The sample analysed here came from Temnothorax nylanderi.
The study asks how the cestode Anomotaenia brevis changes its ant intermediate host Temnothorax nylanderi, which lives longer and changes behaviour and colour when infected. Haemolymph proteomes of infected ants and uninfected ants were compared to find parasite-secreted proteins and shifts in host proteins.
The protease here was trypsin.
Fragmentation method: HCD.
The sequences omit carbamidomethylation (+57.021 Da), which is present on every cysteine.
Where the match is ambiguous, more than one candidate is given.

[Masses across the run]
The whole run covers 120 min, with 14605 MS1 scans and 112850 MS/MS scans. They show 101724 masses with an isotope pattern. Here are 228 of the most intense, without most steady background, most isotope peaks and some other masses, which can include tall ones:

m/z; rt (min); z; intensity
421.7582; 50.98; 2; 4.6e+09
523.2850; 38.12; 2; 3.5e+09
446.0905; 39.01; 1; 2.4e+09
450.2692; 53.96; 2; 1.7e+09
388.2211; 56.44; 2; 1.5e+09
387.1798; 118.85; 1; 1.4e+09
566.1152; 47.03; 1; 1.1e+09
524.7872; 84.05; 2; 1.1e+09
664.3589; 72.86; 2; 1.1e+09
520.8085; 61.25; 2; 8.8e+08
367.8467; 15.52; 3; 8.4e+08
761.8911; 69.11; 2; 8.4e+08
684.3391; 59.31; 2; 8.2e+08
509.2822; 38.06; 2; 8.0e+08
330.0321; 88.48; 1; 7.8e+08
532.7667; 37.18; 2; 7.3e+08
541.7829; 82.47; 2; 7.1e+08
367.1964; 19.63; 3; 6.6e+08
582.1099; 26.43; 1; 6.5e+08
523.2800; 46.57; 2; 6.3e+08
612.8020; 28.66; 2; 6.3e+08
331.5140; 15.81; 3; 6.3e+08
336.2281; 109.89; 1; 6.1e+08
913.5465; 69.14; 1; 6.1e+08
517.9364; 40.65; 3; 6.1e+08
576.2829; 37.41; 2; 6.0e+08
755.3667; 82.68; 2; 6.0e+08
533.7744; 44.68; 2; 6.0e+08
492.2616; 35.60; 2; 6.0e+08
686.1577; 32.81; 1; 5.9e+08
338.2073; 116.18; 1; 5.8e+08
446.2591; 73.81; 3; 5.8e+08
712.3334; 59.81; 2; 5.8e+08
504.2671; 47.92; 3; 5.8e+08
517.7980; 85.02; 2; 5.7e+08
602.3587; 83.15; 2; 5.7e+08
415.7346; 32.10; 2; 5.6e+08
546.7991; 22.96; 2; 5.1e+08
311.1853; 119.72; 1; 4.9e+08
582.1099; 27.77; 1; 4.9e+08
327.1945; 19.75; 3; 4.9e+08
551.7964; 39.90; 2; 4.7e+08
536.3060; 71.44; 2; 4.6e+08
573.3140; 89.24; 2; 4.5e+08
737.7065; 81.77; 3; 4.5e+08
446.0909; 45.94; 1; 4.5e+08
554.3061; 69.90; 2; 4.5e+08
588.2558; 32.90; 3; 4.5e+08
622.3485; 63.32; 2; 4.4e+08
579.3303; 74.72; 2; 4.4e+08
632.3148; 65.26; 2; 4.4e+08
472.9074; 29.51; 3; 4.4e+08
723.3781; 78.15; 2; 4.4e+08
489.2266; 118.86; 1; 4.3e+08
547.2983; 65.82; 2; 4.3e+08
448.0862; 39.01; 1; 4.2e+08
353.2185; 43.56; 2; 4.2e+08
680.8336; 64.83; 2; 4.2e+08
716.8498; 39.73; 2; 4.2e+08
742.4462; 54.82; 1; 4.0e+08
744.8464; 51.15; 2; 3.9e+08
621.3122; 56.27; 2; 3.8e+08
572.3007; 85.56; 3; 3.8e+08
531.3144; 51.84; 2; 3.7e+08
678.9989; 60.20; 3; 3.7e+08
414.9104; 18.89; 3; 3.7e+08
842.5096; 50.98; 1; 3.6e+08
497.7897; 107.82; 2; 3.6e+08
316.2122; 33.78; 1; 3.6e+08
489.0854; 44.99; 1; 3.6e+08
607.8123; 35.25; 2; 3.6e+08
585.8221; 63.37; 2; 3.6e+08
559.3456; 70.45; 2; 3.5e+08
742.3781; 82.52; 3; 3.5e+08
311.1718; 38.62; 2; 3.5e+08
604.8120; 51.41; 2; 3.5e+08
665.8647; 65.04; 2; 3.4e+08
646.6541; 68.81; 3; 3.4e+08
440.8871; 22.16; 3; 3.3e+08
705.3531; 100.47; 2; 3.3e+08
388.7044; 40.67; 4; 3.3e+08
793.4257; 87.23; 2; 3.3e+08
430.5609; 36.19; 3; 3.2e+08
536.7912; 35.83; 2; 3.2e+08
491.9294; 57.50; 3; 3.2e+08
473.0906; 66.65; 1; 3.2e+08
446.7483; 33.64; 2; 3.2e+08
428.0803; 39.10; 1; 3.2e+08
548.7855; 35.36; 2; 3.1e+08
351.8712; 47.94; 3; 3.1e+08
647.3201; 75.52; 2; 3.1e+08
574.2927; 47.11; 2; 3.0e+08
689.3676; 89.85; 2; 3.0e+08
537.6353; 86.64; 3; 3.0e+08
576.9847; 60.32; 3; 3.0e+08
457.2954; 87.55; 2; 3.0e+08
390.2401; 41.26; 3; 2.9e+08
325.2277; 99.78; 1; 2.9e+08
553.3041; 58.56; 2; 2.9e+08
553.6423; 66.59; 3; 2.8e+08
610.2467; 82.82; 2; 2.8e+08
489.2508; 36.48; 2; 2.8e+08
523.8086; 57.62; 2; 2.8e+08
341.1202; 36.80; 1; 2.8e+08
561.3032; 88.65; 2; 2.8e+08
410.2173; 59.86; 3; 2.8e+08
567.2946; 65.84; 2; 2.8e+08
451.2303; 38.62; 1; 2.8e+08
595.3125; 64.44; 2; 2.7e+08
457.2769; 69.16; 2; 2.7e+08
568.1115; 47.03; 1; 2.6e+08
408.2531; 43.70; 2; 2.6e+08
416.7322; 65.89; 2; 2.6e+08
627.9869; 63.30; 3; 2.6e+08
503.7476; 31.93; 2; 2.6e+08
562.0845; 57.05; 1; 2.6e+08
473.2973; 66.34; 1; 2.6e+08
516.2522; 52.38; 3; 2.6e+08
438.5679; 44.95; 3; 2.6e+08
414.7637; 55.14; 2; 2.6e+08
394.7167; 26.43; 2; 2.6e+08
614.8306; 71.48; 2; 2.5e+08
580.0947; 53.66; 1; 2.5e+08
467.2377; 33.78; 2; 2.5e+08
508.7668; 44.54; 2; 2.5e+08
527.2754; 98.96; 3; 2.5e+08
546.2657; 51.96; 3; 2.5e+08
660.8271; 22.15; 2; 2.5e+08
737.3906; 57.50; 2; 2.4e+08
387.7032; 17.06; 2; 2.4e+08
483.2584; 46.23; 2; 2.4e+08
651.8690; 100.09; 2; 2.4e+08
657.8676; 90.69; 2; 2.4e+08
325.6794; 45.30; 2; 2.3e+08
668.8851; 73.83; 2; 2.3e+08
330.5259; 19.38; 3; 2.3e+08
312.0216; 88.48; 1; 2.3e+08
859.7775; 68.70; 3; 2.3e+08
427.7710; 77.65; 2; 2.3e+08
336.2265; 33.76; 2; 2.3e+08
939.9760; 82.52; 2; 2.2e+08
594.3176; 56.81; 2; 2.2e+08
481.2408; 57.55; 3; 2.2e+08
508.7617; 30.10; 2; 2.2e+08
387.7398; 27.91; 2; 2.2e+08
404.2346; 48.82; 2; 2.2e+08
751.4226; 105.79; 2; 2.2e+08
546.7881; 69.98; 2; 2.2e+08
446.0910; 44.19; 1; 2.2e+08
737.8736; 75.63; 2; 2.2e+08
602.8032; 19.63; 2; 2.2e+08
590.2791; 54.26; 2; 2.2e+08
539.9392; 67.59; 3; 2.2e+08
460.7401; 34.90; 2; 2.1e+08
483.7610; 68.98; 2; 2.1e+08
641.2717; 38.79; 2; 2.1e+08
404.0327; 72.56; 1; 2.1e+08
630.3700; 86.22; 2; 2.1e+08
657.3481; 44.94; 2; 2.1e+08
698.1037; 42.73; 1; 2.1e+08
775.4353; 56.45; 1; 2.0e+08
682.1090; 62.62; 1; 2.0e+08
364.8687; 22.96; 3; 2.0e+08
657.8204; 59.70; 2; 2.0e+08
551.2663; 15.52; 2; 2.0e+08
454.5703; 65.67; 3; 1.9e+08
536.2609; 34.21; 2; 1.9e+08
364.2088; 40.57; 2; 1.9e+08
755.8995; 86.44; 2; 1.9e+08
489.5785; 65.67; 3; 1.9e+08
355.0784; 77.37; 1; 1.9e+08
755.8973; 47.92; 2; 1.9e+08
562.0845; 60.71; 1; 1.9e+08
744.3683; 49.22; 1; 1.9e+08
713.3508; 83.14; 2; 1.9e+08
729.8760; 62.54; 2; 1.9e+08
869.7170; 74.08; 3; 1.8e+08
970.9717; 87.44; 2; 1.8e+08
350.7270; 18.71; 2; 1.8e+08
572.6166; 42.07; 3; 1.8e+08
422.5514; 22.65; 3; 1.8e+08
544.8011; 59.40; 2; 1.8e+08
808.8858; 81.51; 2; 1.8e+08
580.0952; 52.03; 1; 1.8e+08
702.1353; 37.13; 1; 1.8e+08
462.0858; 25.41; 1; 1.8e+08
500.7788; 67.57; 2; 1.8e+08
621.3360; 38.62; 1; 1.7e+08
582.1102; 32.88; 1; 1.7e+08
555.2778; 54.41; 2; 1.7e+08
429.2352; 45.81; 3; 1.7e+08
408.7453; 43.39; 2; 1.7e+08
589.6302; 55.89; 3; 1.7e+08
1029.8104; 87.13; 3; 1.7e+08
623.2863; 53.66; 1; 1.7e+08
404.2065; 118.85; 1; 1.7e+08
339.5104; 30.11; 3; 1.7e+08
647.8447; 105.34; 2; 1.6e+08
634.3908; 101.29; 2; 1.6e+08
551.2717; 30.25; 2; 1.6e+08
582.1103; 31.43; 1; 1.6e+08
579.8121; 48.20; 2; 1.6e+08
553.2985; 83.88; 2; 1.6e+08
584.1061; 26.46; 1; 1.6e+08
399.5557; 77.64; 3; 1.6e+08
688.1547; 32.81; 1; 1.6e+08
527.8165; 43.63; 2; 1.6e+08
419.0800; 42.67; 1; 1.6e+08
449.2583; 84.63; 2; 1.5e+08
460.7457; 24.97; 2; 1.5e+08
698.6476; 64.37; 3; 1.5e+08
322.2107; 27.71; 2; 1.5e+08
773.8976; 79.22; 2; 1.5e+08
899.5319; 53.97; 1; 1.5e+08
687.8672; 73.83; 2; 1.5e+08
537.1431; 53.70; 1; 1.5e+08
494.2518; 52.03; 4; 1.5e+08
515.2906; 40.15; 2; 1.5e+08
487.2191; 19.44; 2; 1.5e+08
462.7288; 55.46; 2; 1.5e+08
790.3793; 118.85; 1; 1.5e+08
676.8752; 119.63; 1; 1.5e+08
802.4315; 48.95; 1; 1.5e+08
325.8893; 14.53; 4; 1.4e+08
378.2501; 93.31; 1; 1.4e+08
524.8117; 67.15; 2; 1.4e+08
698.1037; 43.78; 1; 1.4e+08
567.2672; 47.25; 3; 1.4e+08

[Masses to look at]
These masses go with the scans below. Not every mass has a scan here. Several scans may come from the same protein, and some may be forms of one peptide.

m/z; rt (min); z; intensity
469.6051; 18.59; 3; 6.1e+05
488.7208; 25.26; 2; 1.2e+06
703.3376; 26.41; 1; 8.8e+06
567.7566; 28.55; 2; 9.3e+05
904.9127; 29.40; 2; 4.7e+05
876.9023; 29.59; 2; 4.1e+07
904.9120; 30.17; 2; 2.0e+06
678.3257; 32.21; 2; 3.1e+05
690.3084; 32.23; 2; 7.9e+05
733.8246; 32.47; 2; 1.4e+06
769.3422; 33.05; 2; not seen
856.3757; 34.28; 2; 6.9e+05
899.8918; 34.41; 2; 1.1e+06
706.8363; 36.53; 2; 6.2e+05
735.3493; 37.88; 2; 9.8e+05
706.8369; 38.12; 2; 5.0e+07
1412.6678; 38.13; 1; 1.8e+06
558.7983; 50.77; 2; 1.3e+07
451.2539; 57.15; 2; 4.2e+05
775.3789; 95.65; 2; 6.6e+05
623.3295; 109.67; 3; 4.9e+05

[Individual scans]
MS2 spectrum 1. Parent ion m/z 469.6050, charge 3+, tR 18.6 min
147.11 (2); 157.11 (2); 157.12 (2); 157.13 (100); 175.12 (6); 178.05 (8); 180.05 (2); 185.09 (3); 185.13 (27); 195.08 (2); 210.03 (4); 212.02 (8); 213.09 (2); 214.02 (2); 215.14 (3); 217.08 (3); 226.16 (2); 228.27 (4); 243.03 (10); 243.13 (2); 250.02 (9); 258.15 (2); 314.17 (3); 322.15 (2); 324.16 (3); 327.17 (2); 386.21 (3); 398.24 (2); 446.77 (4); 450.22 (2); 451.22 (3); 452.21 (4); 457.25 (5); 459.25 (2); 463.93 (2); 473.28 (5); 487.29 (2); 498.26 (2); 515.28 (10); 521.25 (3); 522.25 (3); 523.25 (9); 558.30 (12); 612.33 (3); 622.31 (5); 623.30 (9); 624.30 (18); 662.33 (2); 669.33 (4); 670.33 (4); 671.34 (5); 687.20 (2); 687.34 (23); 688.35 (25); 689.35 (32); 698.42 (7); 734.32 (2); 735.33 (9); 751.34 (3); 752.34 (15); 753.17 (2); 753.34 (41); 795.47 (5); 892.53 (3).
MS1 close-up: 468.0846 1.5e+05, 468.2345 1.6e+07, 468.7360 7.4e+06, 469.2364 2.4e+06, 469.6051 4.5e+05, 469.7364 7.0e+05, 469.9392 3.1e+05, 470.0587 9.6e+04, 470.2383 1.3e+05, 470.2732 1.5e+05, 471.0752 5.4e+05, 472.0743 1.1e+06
Leading candidate: KSEVAPPPKPTQK
Conf.: 90%
From: Gamma-soluble NSF attachment protein (LOC112468413, A0A6J1RKY2, Temnothorax curvispinosus)
Ions assigned: y1 = 147.11; b3-H2O = 327.17; y7^2 = 398.24; y8^2 = 446.77; b9-NH3^2 = 459.25; precursor-NH3^3 = 463.93; y4 = 473.28; a5 = 487.29; b5-NH3 = 498.26; b5 = 515.28; b11-NH3^2 = 558.30; b6 = 612.33; y6 = 698.42; y7 = 795.47; y8 = 892.53

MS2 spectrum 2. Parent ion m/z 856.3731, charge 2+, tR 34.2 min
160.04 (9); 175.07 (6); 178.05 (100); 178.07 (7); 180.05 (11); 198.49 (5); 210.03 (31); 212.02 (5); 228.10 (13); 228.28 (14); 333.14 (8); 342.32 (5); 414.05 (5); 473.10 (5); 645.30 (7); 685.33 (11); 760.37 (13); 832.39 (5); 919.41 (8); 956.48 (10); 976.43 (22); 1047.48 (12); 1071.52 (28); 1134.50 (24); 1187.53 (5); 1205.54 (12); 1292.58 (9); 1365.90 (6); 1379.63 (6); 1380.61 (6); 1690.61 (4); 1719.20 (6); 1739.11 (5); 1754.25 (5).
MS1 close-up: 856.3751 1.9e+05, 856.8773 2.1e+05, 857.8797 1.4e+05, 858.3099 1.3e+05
Leading candidate: SSASSSASAGSFGGSSYSK
Conf.: 99%
From: Glycine-rich cell wall structural protein-like isoform X1 (LOC112457506, A0A6J1Q2J9, Temnothorax curvispinosus)
Ions assigned: b2 = 175.07; b3-H2O = 228.10; b4 = 333.14; y7 = 685.33; y8 = 832.39; y9 = 919.41; y10 = 976.43; y11 = 1047.48; y12 = 1134.50; y13-H2O = 1187.53; y13 = 1205.54; y14 = 1292.58; y15 = 1379.63

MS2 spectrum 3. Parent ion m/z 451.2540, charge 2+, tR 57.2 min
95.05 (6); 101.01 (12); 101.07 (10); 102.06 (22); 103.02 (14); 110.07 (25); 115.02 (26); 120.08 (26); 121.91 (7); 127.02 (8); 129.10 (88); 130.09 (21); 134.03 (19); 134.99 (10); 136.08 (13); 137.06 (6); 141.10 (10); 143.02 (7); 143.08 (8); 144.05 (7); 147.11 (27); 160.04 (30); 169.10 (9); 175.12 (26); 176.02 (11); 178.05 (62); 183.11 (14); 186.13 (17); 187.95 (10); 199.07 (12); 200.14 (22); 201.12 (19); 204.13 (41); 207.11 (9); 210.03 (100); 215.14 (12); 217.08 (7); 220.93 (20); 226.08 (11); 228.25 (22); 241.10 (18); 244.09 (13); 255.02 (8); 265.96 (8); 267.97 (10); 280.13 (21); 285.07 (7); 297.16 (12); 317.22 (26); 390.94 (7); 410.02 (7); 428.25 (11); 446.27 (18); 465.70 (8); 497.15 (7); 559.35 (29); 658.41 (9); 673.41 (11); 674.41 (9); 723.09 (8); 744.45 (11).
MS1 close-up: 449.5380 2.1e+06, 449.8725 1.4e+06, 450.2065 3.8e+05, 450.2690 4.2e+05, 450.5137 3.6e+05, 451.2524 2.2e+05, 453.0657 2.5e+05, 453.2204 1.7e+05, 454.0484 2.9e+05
Leading candidate: ENVLELGK
Conf.: 99%
From: Lipase 3-like isoform X1 (LOC112462241, A0A6J1QSV5, Temnothorax curvispinosus)
Ions assigned: a1 = 102.06; y1-H2O = 129.10; y1-NH3 = 130.09; y1 = 147.11; y2-H2O = 186.13; y2 = 204.13; b2-H2O = 226.08; b2 = 244.09; y3 = 317.22; y4-H2O = 428.25; y4 = 446.27; y5 = 559.35; y6 = 658.41

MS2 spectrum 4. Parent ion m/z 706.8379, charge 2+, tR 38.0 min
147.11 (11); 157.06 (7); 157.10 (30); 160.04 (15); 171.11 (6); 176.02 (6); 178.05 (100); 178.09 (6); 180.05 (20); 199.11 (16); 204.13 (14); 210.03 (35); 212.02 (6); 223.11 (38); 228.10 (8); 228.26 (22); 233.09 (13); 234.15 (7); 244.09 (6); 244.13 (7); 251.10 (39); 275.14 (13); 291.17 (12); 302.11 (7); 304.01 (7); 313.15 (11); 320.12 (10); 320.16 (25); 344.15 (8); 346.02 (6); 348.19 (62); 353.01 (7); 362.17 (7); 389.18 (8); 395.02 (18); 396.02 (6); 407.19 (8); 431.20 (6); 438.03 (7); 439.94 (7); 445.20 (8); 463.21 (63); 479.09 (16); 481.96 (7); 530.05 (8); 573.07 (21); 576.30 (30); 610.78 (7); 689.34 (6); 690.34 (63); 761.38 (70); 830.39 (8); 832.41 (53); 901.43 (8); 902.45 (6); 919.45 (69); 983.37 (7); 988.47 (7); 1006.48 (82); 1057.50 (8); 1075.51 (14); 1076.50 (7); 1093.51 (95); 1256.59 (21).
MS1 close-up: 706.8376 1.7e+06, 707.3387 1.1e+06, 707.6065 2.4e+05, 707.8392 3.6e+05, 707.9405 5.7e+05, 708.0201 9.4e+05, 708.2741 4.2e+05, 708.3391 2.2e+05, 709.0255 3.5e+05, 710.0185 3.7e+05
Leading candidate: GVYSSSAANIDGSGK
Conf.: 99%
From: Glycine-rich cell wall structural protein-like isoform X1 (LOC112457506, A0A6J1Q2J9, Temnothorax curvispinosus)
Ions assigned: y1 = 147.11; b2 = 157.10; y2 = 204.13; int(YS-CO) = 223.11; int(YS-H2O) = 233.09; int(YS) = 251.10; y3 = 291.17; b3 = 320.16; int(SAAN) = 344.15; y4 = 348.19; b4-H2O = 389.18; b4 = 407.19; y5-H2O = 445.20; y5 = 463.21; y6 = 576.30; y7 = 690.34; y8 = 761.38; y9 = 832.41; y10-H2O = 901.43; y10 = 919.45; y11-H2O = 988.47; y11 = 1006.48; y12-H2O = 1075.51; y12-NH3 = 1076.50; y12 = 1093.51; y13 = 1256.59

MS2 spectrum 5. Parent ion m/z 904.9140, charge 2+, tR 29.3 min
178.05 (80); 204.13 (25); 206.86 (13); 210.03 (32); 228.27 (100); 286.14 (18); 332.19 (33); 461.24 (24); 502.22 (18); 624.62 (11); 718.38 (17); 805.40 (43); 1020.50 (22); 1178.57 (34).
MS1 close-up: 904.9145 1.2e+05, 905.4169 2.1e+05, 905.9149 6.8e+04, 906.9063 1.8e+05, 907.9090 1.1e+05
Leading candidate: no confident match

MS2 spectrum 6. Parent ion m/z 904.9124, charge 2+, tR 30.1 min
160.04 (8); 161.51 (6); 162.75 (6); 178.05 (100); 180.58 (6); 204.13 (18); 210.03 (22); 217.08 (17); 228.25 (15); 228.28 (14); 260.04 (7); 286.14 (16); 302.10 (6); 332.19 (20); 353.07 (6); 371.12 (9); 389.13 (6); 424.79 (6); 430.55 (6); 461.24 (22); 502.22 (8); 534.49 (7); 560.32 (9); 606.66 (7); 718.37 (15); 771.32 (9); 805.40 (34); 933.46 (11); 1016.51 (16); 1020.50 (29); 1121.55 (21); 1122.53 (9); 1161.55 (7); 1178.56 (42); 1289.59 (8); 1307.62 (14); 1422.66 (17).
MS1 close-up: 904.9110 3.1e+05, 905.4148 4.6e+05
Leading candidate: unidentified

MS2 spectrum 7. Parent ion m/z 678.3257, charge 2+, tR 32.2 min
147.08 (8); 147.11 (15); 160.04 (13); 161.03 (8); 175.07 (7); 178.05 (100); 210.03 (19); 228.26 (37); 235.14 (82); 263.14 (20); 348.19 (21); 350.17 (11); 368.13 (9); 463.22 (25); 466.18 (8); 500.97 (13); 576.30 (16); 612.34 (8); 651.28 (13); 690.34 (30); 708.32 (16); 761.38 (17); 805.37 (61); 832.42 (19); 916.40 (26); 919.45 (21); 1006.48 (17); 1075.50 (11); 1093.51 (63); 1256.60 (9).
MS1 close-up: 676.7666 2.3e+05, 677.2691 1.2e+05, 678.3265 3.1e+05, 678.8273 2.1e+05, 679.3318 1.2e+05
Compared with scan 4, the neutral mass is about 57.02 Da lighter. Shared peaks include that scan's y5, y6, y7, y8, y9, y10, y11 and y12. Shifted by that mass: scan 4's b3 to 263.14 (b2 here), b4 to 350.17 (b3 here).
Leading candidate: VYSSSAANIDGSGK
Conf.: 99%
From: Glycine-rich cell wall structural protein-like isoform X1 (LOC112457506, A0A6J1Q2J9, Temnothorax curvispinosus)
Ions assigned: int(SS-CO) = 147.08; y1 = 147.11; int(SS) = 175.07; a2 = 235.14; b2 = 263.14; y4 = 348.19; b3 = 350.17; y5 = 463.22; y6 = 576.30; y7 = 690.34; y8 = 761.38; y9 = 832.42; y10 = 919.45; y11 = 1006.48; y12-H2O = 1075.50; y12 = 1093.51

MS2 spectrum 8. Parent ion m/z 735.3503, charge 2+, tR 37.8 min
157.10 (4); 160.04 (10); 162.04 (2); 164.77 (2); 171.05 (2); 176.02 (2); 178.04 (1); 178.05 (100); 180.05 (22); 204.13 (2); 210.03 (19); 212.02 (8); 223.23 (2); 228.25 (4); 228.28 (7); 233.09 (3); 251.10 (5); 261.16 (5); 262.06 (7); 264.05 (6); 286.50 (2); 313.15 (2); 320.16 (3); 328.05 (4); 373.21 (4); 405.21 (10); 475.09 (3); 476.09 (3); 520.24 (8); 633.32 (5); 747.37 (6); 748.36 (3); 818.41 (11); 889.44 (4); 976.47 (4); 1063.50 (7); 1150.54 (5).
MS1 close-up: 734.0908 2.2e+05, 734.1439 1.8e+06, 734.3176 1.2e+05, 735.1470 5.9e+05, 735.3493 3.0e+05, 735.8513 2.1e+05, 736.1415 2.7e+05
Leading candidate: unassigned

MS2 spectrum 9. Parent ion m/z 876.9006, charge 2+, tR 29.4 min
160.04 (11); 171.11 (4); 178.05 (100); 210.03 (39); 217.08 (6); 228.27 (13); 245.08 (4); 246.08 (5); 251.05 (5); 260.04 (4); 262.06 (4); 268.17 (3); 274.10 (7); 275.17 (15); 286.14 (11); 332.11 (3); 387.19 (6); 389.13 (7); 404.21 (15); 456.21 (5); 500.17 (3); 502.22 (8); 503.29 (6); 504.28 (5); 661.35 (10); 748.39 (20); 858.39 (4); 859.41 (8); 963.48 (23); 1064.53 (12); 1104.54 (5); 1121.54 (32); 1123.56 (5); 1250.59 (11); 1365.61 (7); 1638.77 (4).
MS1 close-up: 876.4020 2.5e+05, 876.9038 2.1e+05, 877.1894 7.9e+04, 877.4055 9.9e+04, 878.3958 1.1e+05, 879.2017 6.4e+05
Leading candidate: IGDTDEGTSQSGTVEGAK with an M+1 precursor
Conf.: 99%
From: Glycine-rich cell wall structural protein-like isoform X1 (LOC112457506, A0A6J1Q2J9, Temnothorax curvispinosus)
Ions assigned: b2 = 171.11; int(DT) = 217.08; int(DE) = 245.08; int(GDT) = 274.10; y3 = 275.17; b3 = 286.14; int(DTD) = 332.11; b4 = 387.19; int(GDTD) = 389.13; y4 = 404.21; b5 = 502.22; y5 = 503.29; y7 = 661.35; y8 = 748.39; y10 = 963.48; y11 = 1064.53; y12 = 1121.54; y13 = 1250.59; y14 = 1365.61

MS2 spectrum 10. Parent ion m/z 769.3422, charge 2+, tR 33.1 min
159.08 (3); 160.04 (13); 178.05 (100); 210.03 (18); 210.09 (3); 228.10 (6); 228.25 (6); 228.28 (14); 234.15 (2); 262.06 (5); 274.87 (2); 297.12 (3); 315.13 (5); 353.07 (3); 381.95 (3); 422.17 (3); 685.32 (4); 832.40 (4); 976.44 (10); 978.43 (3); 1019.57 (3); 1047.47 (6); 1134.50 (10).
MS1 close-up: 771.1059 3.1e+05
Compared with scan 2, the neutral mass is about 174.06 Da lighter. Recurring here: that scan's y7, y10, y11 and y12. Shifted by that mass: scan 2's b4 to 159.08 (b2 here).
Leading candidate: ASSSASAGSFGGSSYSK
Conf.: 90%
From: Glycine-rich cell wall structural protein-like isoform X1 (LOC112457506, A0A6J1Q2J9, Temnothorax curvispinosus)
Ions assigned: b2 = 159.08; b3-H2O = 228.10; y2 = 234.15; b4-H2O = 315.13; y7 = 685.32; y10 = 976.44; y11 = 1047.47; y12 = 1134.50

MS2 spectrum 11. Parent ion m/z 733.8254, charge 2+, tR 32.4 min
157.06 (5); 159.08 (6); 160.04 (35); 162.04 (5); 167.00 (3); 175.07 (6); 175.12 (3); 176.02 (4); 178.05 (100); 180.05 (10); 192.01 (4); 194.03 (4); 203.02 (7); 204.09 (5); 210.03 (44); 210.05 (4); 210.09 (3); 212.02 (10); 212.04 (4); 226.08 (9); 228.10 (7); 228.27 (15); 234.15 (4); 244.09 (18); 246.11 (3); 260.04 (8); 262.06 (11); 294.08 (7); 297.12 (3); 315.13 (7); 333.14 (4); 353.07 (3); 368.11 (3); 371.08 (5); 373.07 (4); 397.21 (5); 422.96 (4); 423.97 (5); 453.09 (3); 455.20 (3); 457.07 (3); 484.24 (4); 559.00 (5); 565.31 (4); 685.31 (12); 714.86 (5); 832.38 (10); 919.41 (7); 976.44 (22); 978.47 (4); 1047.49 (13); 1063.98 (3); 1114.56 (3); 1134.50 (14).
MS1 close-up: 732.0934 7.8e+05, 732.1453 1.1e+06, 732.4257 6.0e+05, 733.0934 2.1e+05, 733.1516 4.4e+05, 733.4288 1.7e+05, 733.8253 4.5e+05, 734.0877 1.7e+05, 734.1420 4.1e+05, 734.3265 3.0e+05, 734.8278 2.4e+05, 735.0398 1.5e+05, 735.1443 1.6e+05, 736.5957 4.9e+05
Compared with scan 10, the neutral mass is about 71.03 Da lighter. The peaks in common include that scan's y2, y7, y10, y11 and y12.
Leading candidate: SSSASAGSFGGSSYSK
Conf.: 99%
From: Glycine-rich cell wall structural protein-like isoform X1 (LOC112457506, A0A6J1Q2J9, Temnothorax curvispinosus)
Ions assigned: b2-H2O = 157.06; b2 = 175.07; int(SSA-H2O) = 228.10; y2 = 234.15; b3-H2O = 244.09; int(SSA) = 246.11; b4-H2O = 315.13; b4 = 333.14; y3 = 397.21; y4 = 484.24; y7 = 685.31; y8 = 832.38; y9 = 919.41; y10 = 976.44; y11 = 1047.49; y12 = 1134.50

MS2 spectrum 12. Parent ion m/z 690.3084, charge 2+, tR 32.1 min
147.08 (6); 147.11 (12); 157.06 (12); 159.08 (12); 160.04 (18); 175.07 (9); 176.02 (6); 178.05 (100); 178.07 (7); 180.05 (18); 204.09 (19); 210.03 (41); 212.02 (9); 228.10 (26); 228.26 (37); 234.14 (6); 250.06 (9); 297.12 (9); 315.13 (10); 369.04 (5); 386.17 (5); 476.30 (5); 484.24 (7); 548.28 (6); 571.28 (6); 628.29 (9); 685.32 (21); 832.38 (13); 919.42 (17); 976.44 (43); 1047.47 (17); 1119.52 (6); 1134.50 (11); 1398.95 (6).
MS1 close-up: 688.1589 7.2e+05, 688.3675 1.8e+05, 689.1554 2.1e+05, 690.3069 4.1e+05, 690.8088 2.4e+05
Relative to scan 11, this peptide measures about 87.03 Da lighter. The peaks in common include that scan's y2, y4, y7, y8, y9, y10, y11 and y12.
Leading candidate: SSASAGSFGGSSYSK
Conf.: 99%
From: Glycine-rich cell wall structural protein-like isoform X1 (LOC112457506, A0A6J1Q2J9, Temnothorax curvispinosus)
Ions assigned: a2 = 147.08; y1 = 147.11; b2-H2O = 157.06; int(SA) = 159.08; b2 = 175.07; b3-H2O = 228.10; y2 = 234.14; b4-H2O = 315.13; b5-H2O = 386.17; y4 = 484.24; y5 = 571.28; y6 = 628.29; y7 = 685.32; y8 = 832.38; y9 = 919.42; y10 = 976.44; y11 = 1047.47; y12 = 1134.50

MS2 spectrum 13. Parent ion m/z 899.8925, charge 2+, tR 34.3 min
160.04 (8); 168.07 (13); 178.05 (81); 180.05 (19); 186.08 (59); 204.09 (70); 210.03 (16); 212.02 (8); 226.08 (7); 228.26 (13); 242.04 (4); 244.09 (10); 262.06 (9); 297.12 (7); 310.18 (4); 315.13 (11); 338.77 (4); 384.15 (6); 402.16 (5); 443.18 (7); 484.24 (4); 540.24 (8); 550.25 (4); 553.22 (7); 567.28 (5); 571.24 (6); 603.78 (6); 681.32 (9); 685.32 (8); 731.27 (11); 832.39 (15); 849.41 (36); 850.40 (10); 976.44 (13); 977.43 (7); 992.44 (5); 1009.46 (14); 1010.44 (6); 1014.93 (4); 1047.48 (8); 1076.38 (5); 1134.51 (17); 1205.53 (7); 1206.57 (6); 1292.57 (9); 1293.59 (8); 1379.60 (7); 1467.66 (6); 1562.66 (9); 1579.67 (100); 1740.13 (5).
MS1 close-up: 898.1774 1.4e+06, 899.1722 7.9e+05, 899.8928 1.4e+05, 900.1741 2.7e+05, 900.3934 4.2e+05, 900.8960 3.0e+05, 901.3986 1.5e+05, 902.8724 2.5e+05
Against scan 2, the neutral mass is about 87.04 Da heavier. The peaks in common include scan 2's y7, y8, y10, y11, y12, y13 and y14.
Leading candidate: SSSASSSASAGSFGGSSYSK
Conf.: 90%
From: Glycine-rich cell wall structural protein-like isoform X1 (LOC112457506, A0A6J1Q2J9, Temnothorax curvispinosus)
Ions assigned: b3-H2O = 244.09; b4-H2O = 315.13; b5-H2O = 402.16; y4 = 484.24; y7 = 685.32; y8 = 832.39; y10 = 976.44; y11 = 1047.48; y12 = 1134.51; y13 = 1205.53; y14 = 1292.57; y15 = 1379.60

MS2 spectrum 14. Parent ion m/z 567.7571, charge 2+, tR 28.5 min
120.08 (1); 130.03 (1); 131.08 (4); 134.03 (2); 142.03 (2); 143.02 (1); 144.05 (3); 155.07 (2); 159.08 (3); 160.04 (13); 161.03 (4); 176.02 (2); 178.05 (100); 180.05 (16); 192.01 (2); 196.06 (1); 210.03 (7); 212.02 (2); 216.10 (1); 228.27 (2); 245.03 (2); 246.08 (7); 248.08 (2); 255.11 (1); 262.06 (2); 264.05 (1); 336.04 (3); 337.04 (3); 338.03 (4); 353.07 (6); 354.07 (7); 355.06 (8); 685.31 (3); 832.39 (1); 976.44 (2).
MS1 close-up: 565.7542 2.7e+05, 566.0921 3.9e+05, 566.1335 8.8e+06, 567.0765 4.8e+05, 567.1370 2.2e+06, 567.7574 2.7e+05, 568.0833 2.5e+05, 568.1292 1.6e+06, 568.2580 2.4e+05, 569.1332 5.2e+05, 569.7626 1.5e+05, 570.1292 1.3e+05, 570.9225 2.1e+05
Against scan 12, the neutral mass is about 245.10 Da lighter. Shared peaks include that scan's y7, y8 and y10.
Leading candidate: SAGSFGGSSYSK
Conf.: 80%
From: Glycine-rich cell wall structural protein-like isoform X1 (LOC112457506, A0A6J1Q2J9, Temnothorax curvispinosus), if the peptide is right
Ions assigned: imm(F) = 120.08; a2 = 131.08; b2 = 159.08; b3 = 216.10; y7 = 685.31; y8 = 832.39; y10 = 976.44

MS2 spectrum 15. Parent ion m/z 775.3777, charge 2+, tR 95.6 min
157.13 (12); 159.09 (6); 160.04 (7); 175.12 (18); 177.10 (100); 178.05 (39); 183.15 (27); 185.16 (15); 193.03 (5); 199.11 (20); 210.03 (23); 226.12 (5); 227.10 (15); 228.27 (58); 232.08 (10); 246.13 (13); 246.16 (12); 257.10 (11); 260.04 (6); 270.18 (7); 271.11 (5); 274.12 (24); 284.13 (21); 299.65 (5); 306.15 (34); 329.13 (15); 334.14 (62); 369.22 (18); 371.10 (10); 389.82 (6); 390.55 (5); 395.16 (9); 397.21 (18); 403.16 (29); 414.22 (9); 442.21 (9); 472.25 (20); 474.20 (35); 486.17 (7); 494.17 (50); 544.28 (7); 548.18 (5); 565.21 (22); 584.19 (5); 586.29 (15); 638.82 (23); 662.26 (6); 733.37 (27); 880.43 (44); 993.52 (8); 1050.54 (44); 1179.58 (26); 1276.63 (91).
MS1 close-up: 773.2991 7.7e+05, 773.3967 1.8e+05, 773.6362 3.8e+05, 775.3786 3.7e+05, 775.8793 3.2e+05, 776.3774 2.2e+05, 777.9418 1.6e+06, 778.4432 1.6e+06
Leading candidate: LCPEGLFFNPEAR
Conf.: 99%
From: Protein obstructor-E-like isoform X1 (LOC112457740, A0A6J1Q5L8, Temnothorax curvispinosus)
Ions assigned: y1 = 175.12; a2 = 246.13; y2 = 246.16; b2 = 274.12; int(PEG) = 284.13; int(PEGL) = 397.21; y4 = 472.25; int(PEGLF) = 544.28; y5 = 586.29; y11^2 = 638.82; y6 = 733.37; y7 = 880.43; y8 = 993.52; y9 = 1050.54; y10 = 1179.58; y11 = 1276.63

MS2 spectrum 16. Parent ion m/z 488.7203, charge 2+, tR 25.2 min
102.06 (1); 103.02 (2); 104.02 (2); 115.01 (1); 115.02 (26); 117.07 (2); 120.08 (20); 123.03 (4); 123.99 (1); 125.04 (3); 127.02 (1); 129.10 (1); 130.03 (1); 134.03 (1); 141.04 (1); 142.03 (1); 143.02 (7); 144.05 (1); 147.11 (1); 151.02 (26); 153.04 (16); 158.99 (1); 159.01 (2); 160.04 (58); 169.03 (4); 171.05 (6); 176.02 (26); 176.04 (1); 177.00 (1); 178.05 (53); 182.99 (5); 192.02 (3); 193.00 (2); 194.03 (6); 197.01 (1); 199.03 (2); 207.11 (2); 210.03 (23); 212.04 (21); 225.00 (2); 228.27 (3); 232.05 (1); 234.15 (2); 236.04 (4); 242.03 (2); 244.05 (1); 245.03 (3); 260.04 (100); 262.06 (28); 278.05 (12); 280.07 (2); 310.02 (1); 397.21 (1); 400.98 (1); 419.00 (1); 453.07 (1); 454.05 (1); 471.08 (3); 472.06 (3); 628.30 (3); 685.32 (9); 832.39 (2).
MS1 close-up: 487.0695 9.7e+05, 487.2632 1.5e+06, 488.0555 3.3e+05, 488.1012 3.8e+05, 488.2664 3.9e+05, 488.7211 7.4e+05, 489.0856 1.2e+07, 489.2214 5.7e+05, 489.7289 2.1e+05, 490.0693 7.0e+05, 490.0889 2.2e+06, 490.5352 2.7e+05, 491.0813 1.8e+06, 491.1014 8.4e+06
Relative to scan 12, the neutral mass is about 403.18 Da lighter. Recurring here: scan 12's y1, y2, y6, y7 and y8.
Leading candidate: GSFGGSSYSK
Conf.: 80%
From: Glycine-rich cell wall structural protein-like isoform X1 (LOC112457506, A0A6J1Q2J9, Temnothorax curvispinosus), if the peptide is right
Ions assigned: a2 = 117.07; imm(F) = 120.08; y1-H2O = 129.10; y1 = 147.11; y2 = 234.15; y3 = 397.21; y6 = 628.30; y7 = 685.32; y8 = 832.39

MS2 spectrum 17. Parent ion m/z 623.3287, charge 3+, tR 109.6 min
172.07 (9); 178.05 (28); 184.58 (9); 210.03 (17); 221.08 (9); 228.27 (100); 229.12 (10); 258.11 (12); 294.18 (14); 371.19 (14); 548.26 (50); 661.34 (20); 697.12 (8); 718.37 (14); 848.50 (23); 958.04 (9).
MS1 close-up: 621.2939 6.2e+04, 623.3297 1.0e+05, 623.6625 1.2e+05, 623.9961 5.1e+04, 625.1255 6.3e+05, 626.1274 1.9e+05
Leading candidate: unknown

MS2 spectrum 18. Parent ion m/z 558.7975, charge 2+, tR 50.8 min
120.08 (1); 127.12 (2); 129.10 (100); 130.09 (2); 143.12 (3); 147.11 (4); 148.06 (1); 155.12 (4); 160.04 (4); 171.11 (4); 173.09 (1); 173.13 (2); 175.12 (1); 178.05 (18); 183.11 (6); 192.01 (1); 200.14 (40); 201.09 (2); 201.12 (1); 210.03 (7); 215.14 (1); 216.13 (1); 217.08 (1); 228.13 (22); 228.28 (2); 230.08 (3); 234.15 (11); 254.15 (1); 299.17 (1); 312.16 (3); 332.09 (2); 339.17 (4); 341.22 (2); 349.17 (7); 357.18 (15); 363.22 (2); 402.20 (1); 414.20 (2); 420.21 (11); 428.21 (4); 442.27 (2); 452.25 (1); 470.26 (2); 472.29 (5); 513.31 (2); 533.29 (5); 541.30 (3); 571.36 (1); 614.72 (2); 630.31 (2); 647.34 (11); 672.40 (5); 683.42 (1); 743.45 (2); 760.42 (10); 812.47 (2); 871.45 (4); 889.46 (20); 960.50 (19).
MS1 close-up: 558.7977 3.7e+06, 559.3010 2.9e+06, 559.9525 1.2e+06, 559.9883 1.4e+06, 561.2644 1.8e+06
Leading candidate: NLELLAQCR
Conf.: 55%
From: F-box domain-containing protein (DBV15_04158, A0A4S2KWP5, Temnothorax longispinosus), if the peptide is right
Ions assigned: y1 = 175.12; a2 = 200.14; b2 = 228.13; b3-H2O = 339.17; b3 = 357.18; b4-H2O = 452.25; b4 = 470.26; y5-NH3 = 630.31; y5 = 647.34; y6 = 760.42; y7-H2O = 871.45; y7 = 889.46

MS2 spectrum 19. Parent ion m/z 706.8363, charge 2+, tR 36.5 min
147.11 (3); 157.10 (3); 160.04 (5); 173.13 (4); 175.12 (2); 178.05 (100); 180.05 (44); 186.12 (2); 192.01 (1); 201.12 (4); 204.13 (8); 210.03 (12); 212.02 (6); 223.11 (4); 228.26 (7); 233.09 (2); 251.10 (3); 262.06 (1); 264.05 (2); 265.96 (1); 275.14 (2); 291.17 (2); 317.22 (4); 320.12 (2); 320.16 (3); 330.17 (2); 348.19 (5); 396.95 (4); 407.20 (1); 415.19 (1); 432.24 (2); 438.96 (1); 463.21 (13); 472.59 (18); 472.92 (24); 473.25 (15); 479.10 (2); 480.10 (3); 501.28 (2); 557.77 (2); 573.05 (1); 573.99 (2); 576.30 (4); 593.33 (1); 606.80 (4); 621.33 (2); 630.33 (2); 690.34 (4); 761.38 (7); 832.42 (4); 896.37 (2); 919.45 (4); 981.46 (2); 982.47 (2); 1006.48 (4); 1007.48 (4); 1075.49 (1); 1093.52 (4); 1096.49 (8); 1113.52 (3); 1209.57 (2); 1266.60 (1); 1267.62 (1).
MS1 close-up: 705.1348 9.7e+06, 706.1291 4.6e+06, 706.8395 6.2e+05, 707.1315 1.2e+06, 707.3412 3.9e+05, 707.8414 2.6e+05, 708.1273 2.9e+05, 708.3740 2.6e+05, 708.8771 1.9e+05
The same precursor as scan 4. The peaks in common include that scan's y5, y6, y7, y8, y9, y10, y11 and y12.
Leading candidate: GVYSSSAANIDGSGK
Conf.: 99%
From: Glycine-rich cell wall structural protein-like isoform X1 (LOC112457506, A0A6J1Q2J9, Temnothorax curvispinosus)
Ions assigned: y1 = 147.11; b2 = 157.10; y2-H2O = 186.12; y2 = 204.13; y3 = 291.17; b3 = 320.16; y4 = 348.19; b4 = 407.20; y5 = 463.21; y6 = 576.30; y7 = 690.34; y8 = 761.38; y9 = 832.42; y10 = 919.45; y11 = 1006.48; y11 isotope = 1007.48; y12-H2O = 1075.49; y12 = 1093.52

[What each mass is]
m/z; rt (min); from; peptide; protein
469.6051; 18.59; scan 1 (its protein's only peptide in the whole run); KSEVAPPPKPTQK; Gamma-soluble NSF attachment protein (A0A6J1RKY2) (rests on one peptide)
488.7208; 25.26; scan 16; GSFGGSSYSK (uncertain); Glycine-rich cell wall structural protein-like isoform X1 (A0A6J1Q2J9), if the peptide is right
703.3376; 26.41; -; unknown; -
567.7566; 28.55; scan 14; SAGSFGGSSYSK (uncertain); Glycine-rich cell wall structural protein-like isoform X1 (A0A6J1Q2J9), if the peptide is right
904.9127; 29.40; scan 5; unknown; -
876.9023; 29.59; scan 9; IGDTDEGTSQSGTVEGAK with an M+1 precursor; Glycine-rich cell wall structural protein-like isoform X1 (A0A6J1Q2J9)
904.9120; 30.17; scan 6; unknown; -
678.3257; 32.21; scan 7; VYSSSAANIDGSGK; Glycine-rich cell wall structural protein-like isoform X1 (A0A6J1Q2J9)
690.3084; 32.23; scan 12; SSASAGSFGGSSYSK; Glycine-rich cell wall structural protein-like isoform X1 (A0A6J1Q2J9)
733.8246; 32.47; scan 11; SSSASAGSFGGSSYSK; Glycine-rich cell wall structural protein-like isoform X1 (A0A6J1Q2J9)
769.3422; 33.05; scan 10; ASSSASAGSFGGSSYSK; Glycine-rich cell wall structural protein-like isoform X1 (A0A6J1Q2J9)
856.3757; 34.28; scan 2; SSASSSASAGSFGGSSYSK; Glycine-rich cell wall structural protein-like isoform X1 (A0A6J1Q2J9)
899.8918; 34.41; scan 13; SSSASSSASAGSFGGSSYSK; Glycine-rich cell wall structural protein-like isoform X1 (A0A6J1Q2J9)
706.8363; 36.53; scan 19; GVYSSSAANIDGSGK; Glycine-rich cell wall structural protein-like isoform X1 (A0A6J1Q2J9)
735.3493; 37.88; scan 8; unknown; -
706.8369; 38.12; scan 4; GVYSSSAANIDGSGK; Glycine-rich cell wall structural protein-like isoform X1 (A0A6J1Q2J9)
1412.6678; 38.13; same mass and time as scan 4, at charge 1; GVYSSSAANIDGSGK; Glycine-rich cell wall structural protein-like isoform X1 (A0A6J1Q2J9)
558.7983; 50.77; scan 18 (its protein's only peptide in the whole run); NLELLAQCR (uncertain); F-box domain-containing protein (A0A4S2KWP5), if the peptide is right (rests on one peptide)
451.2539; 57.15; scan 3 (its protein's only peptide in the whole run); ENVLELGK; Lipase 3-like isoform X1 (A0A6J1QSV5) (rests on one peptide)
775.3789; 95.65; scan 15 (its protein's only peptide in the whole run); LCPEGLFFNPEAR; Protein obstructor-E-like isoform X1 (A0A6J1Q5L8) (rests on one peptide)
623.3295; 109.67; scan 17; unknown; -

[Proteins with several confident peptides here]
- Scans 2, 4, 7, 9, 10, 11, 12, 13 and 19: 8 peptides of Glycine-rich cell wall structural protein-like isoform X1 (LOC112457506, A0A6J1Q2J9, Temnothorax curvispinosus). These scans cover residues 37-56 and 463-495 of its 507 residues. Scans 14 and 16 may belong here too.